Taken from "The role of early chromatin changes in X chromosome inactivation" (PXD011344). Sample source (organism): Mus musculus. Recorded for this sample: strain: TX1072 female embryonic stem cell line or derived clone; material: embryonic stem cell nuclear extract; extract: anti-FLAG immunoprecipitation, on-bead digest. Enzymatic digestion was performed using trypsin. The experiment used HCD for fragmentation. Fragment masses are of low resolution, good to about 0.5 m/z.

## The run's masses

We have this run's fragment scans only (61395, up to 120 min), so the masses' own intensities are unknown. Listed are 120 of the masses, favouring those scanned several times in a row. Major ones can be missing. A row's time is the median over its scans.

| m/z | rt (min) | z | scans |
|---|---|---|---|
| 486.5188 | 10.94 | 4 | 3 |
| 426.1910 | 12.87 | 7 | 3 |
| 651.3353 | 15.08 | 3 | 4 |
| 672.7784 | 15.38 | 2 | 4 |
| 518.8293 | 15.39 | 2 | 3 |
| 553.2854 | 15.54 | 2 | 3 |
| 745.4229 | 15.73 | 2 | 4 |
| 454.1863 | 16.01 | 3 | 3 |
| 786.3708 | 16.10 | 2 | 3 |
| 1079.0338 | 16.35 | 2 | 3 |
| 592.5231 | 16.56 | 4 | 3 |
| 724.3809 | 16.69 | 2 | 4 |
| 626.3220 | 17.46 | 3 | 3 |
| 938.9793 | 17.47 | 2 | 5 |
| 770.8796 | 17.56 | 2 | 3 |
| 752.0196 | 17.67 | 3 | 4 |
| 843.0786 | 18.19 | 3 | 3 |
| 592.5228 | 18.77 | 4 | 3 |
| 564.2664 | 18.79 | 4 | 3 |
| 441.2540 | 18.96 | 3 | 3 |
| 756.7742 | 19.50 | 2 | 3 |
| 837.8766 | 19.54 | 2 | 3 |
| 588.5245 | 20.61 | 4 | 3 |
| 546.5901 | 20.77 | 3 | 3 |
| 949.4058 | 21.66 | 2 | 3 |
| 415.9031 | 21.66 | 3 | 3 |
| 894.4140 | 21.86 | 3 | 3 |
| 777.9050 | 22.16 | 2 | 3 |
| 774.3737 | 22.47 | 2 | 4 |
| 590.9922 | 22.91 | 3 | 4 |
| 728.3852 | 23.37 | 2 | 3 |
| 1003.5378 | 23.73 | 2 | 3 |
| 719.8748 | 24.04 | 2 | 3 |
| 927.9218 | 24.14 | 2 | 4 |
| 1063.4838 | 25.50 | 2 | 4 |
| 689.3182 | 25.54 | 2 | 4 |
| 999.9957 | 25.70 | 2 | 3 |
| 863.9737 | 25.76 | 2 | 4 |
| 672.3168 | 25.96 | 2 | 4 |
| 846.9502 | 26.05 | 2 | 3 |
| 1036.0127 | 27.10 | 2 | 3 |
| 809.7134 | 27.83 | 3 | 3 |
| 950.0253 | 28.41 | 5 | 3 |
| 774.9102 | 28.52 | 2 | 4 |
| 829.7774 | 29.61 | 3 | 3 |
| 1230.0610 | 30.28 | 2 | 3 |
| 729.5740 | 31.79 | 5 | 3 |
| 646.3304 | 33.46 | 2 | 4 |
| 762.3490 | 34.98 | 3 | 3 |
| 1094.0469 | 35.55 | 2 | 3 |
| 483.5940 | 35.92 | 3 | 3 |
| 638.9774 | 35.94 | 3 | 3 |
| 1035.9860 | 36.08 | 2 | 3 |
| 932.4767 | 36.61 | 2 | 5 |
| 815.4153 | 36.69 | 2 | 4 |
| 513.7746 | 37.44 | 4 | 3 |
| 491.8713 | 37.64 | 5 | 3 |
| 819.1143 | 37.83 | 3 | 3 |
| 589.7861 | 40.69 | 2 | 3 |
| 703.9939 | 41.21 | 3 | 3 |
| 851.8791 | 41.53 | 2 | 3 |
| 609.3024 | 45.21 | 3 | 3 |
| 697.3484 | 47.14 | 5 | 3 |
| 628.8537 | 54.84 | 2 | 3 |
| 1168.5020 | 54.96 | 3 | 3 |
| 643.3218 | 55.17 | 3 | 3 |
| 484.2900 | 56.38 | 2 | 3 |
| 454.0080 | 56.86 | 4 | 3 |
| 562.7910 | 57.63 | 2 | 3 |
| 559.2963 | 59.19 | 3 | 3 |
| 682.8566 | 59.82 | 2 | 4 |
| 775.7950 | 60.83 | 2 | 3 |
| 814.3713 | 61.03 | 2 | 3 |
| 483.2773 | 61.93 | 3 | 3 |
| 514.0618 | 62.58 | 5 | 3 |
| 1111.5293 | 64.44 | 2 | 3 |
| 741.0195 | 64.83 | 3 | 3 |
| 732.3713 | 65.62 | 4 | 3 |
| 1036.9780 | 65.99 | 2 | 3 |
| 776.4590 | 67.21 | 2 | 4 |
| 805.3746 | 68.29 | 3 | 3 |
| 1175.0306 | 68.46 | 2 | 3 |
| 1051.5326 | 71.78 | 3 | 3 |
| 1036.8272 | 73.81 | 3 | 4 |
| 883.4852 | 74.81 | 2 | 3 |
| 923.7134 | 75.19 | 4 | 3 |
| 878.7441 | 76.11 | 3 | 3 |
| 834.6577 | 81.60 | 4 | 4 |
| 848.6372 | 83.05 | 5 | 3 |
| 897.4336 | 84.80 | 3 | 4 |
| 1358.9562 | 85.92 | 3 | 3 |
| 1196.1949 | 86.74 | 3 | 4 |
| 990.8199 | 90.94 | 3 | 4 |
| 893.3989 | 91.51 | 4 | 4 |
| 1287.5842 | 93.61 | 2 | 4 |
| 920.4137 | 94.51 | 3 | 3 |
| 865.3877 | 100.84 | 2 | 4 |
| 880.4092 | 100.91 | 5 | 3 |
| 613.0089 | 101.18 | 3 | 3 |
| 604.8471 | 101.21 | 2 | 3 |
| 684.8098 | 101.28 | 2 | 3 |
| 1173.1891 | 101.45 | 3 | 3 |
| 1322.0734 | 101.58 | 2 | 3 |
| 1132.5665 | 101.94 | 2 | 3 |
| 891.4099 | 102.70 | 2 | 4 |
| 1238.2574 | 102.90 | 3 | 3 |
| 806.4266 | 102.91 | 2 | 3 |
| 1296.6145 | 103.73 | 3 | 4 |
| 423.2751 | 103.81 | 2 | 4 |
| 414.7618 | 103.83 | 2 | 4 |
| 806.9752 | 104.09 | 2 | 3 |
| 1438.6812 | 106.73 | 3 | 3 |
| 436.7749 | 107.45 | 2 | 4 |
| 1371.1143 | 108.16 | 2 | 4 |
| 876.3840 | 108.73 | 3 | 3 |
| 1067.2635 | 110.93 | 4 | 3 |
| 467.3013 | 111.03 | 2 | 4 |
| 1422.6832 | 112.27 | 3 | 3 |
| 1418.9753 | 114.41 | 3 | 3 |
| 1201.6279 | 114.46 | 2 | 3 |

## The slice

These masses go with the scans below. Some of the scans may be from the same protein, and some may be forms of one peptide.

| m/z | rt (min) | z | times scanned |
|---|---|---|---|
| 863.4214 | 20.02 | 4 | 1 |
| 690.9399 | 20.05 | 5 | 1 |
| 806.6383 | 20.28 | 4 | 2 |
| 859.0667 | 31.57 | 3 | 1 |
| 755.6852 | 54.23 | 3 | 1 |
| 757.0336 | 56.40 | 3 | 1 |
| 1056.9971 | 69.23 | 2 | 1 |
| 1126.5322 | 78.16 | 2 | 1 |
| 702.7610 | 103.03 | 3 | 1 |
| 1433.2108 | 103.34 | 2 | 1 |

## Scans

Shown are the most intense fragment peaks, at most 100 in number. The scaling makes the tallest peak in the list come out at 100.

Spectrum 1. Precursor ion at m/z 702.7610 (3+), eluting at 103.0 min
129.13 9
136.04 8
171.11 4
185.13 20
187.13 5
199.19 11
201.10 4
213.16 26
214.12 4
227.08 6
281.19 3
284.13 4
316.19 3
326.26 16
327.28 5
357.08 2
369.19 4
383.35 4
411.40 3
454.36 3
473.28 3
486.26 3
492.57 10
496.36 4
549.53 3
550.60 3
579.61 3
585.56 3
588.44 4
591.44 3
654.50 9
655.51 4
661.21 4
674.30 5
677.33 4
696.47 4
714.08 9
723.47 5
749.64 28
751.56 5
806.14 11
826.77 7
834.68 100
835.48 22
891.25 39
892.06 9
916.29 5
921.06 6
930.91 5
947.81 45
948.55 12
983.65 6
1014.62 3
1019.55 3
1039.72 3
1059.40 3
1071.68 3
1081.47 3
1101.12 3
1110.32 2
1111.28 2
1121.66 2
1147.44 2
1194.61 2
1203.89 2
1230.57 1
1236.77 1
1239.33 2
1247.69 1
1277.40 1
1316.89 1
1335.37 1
Identified fragments: y5 at 654.50, y8 +LTD at 983.65, y8++ at 492.57, y12++ at 714.08, y13++ +A at 749.64, y14++ +I at 806.14, y15++ +G at 834.68, y16++ +I at 891.25, y17++ +L at 947.81, b2 +LV at 213.16, b3 +L at 326.26, b5 +IG at 496.36, b12 at 1236.77, y6-H2O at 751.56, b6-H2O at 591.44, a2 at 185.13, a4 at 411.40, y5 M+1 at 655.51
Best candidate: LVLIGIANTLDLTDRILPR
Confidence: very high, 99%
Competing matches: none found
Source protein: Cell division control protein 6 homolog (Cdc6, O89033)

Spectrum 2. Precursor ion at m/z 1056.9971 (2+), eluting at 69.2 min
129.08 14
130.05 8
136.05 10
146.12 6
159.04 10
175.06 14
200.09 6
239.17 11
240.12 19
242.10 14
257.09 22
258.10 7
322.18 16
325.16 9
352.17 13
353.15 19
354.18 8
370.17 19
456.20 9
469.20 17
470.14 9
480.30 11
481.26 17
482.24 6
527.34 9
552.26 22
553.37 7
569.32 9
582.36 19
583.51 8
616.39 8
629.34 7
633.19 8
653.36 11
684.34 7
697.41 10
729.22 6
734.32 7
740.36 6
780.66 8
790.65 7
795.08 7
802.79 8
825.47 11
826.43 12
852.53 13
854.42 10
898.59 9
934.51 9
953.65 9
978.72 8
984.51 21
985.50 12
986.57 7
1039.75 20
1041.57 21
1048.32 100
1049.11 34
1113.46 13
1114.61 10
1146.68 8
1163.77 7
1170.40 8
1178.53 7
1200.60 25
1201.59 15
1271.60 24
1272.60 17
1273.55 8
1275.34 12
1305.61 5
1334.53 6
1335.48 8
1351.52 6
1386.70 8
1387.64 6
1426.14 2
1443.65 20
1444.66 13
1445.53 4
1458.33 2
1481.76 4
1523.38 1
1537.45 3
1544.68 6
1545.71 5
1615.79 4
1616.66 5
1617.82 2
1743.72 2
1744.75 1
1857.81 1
Identified fragments: y1 +R at 175.06, y2 +F at 322.18, y3 +F at 469.20, y4 +I at 582.36, y5 +D at 697.41, y6 +E at 826.43, y8 +SA at 984.51, y9 +E at 1113.46, y10 +S at 1200.60, y11 +A at 1271.60, y12 +D at 1386.70, y13 +G at 1443.65, y14 +T at 1544.68, y15 +A at 1615.79, y16 +Q at 1743.72, b2 +QQ at 257.09, b3 +L at 370.17, b5 +QA at 569.32, b2-H2O at 239.17, b2-NH3 at 240.12, b3-H2O at 352.17, b3-NH3 at 353.15, b4-H2O at 480.30, b4-NH3 at 481.26, b5-NH3 at 552.26, b6-NH3 at 653.36, b8-NH3 at 825.47, a16 at 1616.66, parent-H2O++ at 1048.32, b4-NH3 M+1 at 482.24, b5-NH3 M+1 at 553.37, y4 M+1 at 583.51, y8 M+1 at 985.50, y9 M+1 at 1114.61, y10 M+1 at 1201.59, y11 M+1 at 1272.60, y12 M+1 at 1387.64, y13 M+1 at 1444.66, y14 M+1 at 1545.71, y16 M+1 at 1744.75
Best candidate: QQLQATGDASESAEDIFFR
Confidence: very high, 99%
Competing matches: none found
Source protein: Splicing factor Cactin (Cactin, Q9CS00)

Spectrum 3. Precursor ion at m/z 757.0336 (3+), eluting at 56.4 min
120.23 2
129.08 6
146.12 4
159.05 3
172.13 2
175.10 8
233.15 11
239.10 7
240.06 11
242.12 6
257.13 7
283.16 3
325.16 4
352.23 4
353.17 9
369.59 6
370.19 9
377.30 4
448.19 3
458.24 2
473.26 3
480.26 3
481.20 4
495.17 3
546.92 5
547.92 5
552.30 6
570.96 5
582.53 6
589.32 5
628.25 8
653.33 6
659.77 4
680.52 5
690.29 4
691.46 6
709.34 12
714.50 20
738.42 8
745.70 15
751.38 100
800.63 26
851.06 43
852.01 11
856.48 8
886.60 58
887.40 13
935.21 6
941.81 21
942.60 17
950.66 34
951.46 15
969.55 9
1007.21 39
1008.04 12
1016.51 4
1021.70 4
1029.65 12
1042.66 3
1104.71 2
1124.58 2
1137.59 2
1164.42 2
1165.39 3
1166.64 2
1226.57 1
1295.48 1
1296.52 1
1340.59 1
Relative to scan 2, the neutral mass is about 156.10 Da heavier. Shared peaks include that scan's b2, b3 and y1. Moved by the same mass: scan 2's y4 to 738.42 (y5 here).
Identified fragments: y1 +R at 175.10, y5 at 738.42, y9++ at 570.96, y14++ at 800.63, y15++ +T at 851.06, y16++ +A at 886.60, y17++ +Q at 950.66, y18++ +L at 1007.21, b2 +QQ at 257.13, b3 +L at 370.19, b2-H2O at 239.10, b3-H2O at 352.23, b3-NH3 at 353.17, b4-H2O at 480.26, b4-NH3 at 481.20, b5-NH3 at 552.30, b6-NH3 at 653.33, b2-NH3 or y3++ at 240.06, y12++ or y19+++ at 714.50, y17-H2O++ or y17-NH3++ at 941.81, parent-H2O+++ at 751.38, immonium F at 120.23
Best candidate: QQLQATGDASESAEDIFFRR
Confidence: very high, 99%
Competing matches: none found
Source protein: Splicing factor Cactin (Cactin, Q9CS00)

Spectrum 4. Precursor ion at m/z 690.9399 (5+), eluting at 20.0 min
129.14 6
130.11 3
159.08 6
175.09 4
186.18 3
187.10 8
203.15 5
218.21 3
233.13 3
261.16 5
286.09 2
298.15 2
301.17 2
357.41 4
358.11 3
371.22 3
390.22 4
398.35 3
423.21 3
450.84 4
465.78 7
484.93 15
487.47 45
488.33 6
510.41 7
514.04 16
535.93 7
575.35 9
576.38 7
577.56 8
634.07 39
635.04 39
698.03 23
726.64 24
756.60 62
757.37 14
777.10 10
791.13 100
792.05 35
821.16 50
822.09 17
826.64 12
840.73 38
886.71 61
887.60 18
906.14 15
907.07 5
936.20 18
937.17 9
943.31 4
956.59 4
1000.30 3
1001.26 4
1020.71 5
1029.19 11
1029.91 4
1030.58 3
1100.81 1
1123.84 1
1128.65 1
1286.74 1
Identified fragments: y1 +R at 175.09, y3 +PV at 371.22, y3++ at 186.18, y10++ at 514.04, y12++ +NQ at 635.04, y15++ +GAD at 756.60, y16++ +E at 821.16, y17++ +M at 886.71, y18++ +V at 936.20, y20++ +GE at 1029.19, b8++ at 487.47, b9++ +P at 535.93, b11++ +PV at 634.07, b12++ +Q at 698.03, b13++ +G at 726.64, b14++ +E at 791.13, b15++ +V at 840.73, b16++ +M at 906.14, y4-NH3 at 510.41, b10-H2O++ at 575.35
Best candidate: ARRPQYSNPPVQGEVMEGADNQGAGEQGRPVR
Confidence: very high, 99%
Competing matches: none found
Source protein: Y-box-binding protein 1 (Ybx1, P62960)

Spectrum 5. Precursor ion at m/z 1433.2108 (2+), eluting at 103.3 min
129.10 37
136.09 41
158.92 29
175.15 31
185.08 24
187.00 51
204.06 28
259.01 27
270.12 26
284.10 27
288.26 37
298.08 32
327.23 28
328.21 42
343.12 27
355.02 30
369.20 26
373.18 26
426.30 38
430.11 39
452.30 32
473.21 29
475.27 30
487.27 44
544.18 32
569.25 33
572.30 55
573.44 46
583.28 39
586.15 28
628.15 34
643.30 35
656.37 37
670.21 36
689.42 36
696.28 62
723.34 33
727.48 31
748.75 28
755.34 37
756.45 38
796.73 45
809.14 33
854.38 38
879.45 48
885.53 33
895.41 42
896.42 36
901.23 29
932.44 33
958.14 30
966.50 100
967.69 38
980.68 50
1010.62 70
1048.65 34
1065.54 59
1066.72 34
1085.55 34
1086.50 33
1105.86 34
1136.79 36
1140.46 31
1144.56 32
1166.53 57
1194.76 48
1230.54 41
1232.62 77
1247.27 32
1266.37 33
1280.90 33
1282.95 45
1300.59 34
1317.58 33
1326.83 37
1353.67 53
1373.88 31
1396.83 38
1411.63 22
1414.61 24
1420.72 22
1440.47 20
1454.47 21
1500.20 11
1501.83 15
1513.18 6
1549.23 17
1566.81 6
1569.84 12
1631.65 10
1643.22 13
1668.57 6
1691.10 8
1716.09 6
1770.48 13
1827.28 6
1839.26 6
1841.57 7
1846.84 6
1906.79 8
Identified fragments: y1 +R at 175.15, y2 +L at 288.26, y13 at 1411.63, y23++ at 1247.27, b3 +KDE at 373.18, b6 +LLR at 755.34, y2-H2O at 270.12, b3-H2O at 355.02, b14-NH3 at 1566.81
Best candidate: KDELLRIVSIASEESETDSSCSTPLR
Confidence: high, 85%
Competing matches: none found
Source protein: Trafficking protein, kinesin binding 2 (Trak2, Q6P9N8)

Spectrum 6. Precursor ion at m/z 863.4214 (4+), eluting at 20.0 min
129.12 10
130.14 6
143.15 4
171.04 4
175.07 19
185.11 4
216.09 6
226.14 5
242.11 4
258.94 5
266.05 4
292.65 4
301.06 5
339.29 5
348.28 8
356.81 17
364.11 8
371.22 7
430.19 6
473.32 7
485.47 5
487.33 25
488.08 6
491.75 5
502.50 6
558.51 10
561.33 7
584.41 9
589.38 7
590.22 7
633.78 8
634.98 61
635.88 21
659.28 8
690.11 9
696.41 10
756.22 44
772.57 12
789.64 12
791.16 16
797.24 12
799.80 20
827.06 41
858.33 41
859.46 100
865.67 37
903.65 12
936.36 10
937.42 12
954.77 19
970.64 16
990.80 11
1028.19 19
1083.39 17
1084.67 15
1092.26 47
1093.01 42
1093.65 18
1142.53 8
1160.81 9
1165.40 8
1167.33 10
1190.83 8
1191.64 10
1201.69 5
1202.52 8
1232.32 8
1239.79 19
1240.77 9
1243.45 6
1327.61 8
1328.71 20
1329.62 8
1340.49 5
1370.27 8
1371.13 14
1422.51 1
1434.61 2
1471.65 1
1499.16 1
The same neutral mass as scan 4, in a different charge state and at about the same time. Shared peaks include that scan's b8++, b11++, b14++, y1, y3, y12++ and y18++.
Identified fragments: y1 +R at 175.07, y3 +PV at 371.22, y5 +GR at 584.41, y5++ at 292.65, y6++ +Q at 356.81, y9++ +AGE at 485.47, y12++ +NQG at 634.98, y18++ at 936.36, y21++ +QGE at 1093.01, y22++ +V at 1142.53, y24++ +PP at 1239.79, y24+++ at 827.06, y26++ +SN at 1340.49, b6 at 772.57, b7 +S at 859.46, b7++ at 430.19, b8++ +N at 487.33, b11++ +PPV at 633.78, b14++ +QGE at 791.16, b17++ +VME at 970.64, b19+++ +GA at 690.11, b20++ +D at 1092.26, b26++ at 1370.27, y15++ or y22-H2O+++ at 756.22, y28+++ or b18-NH3++ at 990.80
Best candidate: ARRPQYSNPPVQGEVMEGADNQGAGEQGRPVR
Confidence: very high, 99%
Competing matches: none found
Source protein: Y-box-binding protein 1 (Ybx1, P62960)

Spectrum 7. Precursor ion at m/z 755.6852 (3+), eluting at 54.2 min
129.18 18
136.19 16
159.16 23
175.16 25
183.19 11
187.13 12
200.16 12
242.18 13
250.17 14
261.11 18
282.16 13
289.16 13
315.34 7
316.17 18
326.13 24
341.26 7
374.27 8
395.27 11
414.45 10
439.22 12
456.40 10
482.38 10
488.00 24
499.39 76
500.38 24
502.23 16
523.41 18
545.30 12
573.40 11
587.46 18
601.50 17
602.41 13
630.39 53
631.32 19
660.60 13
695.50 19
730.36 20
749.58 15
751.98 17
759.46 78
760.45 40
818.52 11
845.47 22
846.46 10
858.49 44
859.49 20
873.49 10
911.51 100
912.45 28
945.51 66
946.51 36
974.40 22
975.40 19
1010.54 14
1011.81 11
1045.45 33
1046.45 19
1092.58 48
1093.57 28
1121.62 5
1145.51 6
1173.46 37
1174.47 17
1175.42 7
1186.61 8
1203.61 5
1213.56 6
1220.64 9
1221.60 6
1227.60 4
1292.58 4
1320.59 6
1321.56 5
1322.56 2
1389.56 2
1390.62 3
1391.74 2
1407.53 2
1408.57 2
Identified fragments: y1 +R at 175.16, y3 +GG at 289.16, y5 +PL at 499.39, y5++ at 250.17, y6 +M at 630.39, y7 +E at 759.46, y8 +V at 858.49, y9 +S at 945.51, y10 +F at 1092.58, y11 +Q at 1220.64, b5 at 545.30, b7 +GQ at 730.36, b8 +D at 845.47, b9 +E at 974.40, b9++ at 488.00, b10 +A at 1045.45, b10++ at 523.41, b11 +Q at 1173.46, b11++ at 587.46, b12 +F at 1320.59, b13 +S at 1407.53, b15++ +VE at 818.52, y5-NH3 at 482.38, y11-NH3 at 1203.61, y19-H2O++ at 1010.54, b13-H2O at 1389.56, b13-NH3 at 1390.62, b13-H2O++ at 695.50, a2 at 200.16, a11 at 1145.51, a12 at 1292.58, y5 M+1 at 500.38, y6 M+1 at 631.32, y7 M+1 at 760.45, b8 M+1 at 846.46, y8 M+1 at 859.49, y9 M+1 at 946.51, b10 M+1 at 1046.45, y10 M+1 at 1093.57, b11 M+1 at 1174.47, y11 M+1 at 1221.60, b12 M+1 at 1321.56, b13-NH3 M+1 at 1391.74, b13 M+1 at 1408.57
Best candidate: AREGMGQDEAQFSVEMPLGGR
Confidence: very high, 99%
Competing matches: none found
Source protein: Splicing factor Cactin (Cactin, Q9CS00)

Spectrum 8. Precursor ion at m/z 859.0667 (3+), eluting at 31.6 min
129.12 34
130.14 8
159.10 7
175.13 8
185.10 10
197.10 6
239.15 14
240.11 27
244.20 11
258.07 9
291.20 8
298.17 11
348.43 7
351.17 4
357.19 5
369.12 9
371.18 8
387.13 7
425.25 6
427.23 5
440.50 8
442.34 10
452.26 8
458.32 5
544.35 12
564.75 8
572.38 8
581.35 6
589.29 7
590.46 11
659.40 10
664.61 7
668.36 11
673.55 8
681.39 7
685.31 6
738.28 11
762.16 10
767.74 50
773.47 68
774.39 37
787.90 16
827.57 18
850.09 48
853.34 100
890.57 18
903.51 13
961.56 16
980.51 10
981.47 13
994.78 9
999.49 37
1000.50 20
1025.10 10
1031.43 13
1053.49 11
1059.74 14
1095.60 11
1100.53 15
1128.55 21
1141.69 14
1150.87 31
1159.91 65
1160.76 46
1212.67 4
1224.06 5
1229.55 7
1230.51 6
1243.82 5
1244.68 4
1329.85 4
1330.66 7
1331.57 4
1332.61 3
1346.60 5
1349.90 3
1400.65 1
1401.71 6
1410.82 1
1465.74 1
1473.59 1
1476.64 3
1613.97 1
Identified fragments: y1 +R at 175.13, y3 +HL at 425.25, y4 +F at 572.38, y5 +S at 659.40, y6 +D at 774.39, y7 +E at 903.51, y7++ at 452.26, y8 +Q at 1031.43, y11++ +WEE at 738.28, y15++ at 994.78, y16++ +E at 1059.74, y18++ +EA at 1159.91, y19++ +K at 1224.06, b2 +EK at 258.07, b3 +E at 387.13, b4 +A at 458.32, b8 at 999.49, b9 +T at 1100.53, b2-H2O at 240.11, b3-H2O at 369.12, b8-H2O at 981.47, immonium W at 159.10, b8 M+1 at 1000.50
Best candidate: EKEAEHFKTWEEQEDSFHLR
Confidence: high, 95%
Competing matches: none found
Source protein: Splicing factor Cactin (Cactin, Q9CS00)

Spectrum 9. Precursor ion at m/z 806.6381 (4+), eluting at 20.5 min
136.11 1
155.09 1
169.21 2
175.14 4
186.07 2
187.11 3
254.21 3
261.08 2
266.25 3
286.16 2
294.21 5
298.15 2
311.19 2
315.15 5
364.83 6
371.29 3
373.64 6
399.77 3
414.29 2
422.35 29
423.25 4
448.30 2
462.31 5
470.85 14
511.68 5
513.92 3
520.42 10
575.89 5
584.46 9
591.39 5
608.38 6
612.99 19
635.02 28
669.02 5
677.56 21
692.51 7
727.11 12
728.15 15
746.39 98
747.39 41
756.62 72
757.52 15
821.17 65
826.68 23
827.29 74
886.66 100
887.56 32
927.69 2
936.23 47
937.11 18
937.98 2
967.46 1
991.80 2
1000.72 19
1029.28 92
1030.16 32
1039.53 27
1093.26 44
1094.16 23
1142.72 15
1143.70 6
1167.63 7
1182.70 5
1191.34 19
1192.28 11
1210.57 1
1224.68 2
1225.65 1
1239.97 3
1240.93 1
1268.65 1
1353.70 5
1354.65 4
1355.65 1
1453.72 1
Compared with scan 6, this peptide measures about 227.13 Da lighter. Shared peaks include that scan's y1, y3, y5, y12++, y18++, y21++, y22++ and y24++. Shifted by that mass, divided by the ion's charge: that scan's b8++ to 373.64 (b6++ here), b11++ to 520.42 (b9++ here), b14++ to 677.56 (b12++ here).
Identified fragments: y1 +R at 175.14, y3 +PV at 371.29, y5 +GR at 584.46, y10++ at 513.92, y12 +NQ at 1268.65, y12++ at 635.02, y13++ +D at 692.51, y15++ +GA at 756.62, y16++ +E at 821.17, y17++ +M at 886.66, y17+++ at 591.39, y18++ +V at 936.23, y19++ +E at 1000.72, y20++ +G at 1029.28, y21++ +Q at 1093.26, y22++ +V at 1142.72, y23++ +P at 1191.34, y24++ +P at 1239.97, b2 +RP at 254.21, b6 at 746.39, b6++ at 373.64, b7++ +P at 422.35, b8++ +P at 470.85, b9 +V at 1039.53, b9++ at 520.42, b10 +Q at 1167.63, b11++ +G at 612.99, b12 +E at 1353.70, b12++ at 677.56, b13++ +V at 727.11, y14++ or b6-H2O at 728.15, immonium Y at 136.11, b6 M+1 at 747.39, b12 M+1 at 1354.65
Best candidate: RPQYSNPPVQGEVMEGADNQGAGEQGRPVR
Confidence: very high, 99%
Competing matches: none found
Source protein: Y-box-binding protein 1 (Ybx1, P62960)

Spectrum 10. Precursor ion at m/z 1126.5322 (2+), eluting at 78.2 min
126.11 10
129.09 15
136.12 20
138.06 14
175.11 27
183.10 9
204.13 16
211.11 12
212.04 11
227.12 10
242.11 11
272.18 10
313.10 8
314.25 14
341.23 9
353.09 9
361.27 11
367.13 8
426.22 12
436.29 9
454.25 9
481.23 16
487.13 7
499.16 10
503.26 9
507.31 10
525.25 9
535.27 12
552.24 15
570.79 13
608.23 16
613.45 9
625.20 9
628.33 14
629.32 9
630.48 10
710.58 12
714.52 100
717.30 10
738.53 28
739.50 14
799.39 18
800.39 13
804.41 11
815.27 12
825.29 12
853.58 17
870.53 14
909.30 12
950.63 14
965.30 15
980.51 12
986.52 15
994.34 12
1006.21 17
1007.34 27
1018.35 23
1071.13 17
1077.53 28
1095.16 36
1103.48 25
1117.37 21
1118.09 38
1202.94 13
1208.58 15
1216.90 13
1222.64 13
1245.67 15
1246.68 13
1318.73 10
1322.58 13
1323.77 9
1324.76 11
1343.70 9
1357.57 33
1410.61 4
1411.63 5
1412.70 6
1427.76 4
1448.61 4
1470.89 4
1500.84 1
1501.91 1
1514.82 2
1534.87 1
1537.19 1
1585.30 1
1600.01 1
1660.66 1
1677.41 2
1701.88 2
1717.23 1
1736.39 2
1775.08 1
Relative to scan 3, this peptide measures about 17.03 Da lighter. The peaks in common include scan 3's y1, y5 and y17++. Moved by the same mass: scan 3's b3 to 353.09.
Identified fragments: y1 +R at 175.11, y5 at 738.53, y6 +D at 853.58, y12 at 1427.76, y12++ at 714.52, y17++ at 950.63, y19++ +QL at 1071.13, b3 +[-17.0265]-QQL at 353.09, b4 +Q at 481.23, b5 +A at 552.24, b8 +TGD at 825.29, y2-NH3 at 314.25, y12-NH3 at 1410.61, b5-NH3 at 535.27, y4 or a6 at 625.20, parent-H2O++ at 1117.37, y5 M+1 at 739.50
Best candidate: [-17.0265]-QQLQATGDASESAEDIFFRR
Confidence: very high, 99%
Competing matches: none found
Source protein: Splicing factor Cactin (Cactin, Q9CS00)

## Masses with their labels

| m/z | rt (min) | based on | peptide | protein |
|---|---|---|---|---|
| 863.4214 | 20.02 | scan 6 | ARRPQYSNPPVQGEVMEGADNQGAGEQGRPVR | Ybx1 |
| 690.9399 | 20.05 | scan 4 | ARRPQYSNPPVQGEVMEGADNQGAGEQGRPVR | Ybx1 |
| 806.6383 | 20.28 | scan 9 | RPQYSNPPVQGEVMEGADNQGAGEQGRPVR | Ybx1 |
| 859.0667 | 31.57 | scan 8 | EKEAEHFKTWEEQEDSFHLR | Cactin |
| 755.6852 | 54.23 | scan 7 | AREGMGQDEAQFSVEMPLGGR | Cactin |
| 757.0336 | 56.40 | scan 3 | QQLQATGDASESAEDIFFRR | Cactin |
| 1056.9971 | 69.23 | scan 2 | QQLQATGDASESAEDIFFR | Cactin |
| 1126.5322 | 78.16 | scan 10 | [-17.0265]-QQLQATGDASESAEDIFFRR | Cactin |
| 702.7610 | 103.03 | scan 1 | LVLIGIANTLDLTDRILPR | Cdc6 |
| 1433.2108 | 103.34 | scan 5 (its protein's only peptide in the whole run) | KDELLRIVSIASEESETDSSCSTPLR | Trak2 (rests on one peptide) |

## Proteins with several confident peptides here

- Scans 2, 3, 7, 8 and 10: 4 peptides of Splicing factor Cactin (Cactin, Q9CS00). These scans cover residues 293-312 and 604-644 of its 772 residues.
- Scans 4, 6 and 9: 2 peptides of Y-box-binding protein 1 (Ybx1, P62960). These scans cover residues 201-232 of its 322 residues.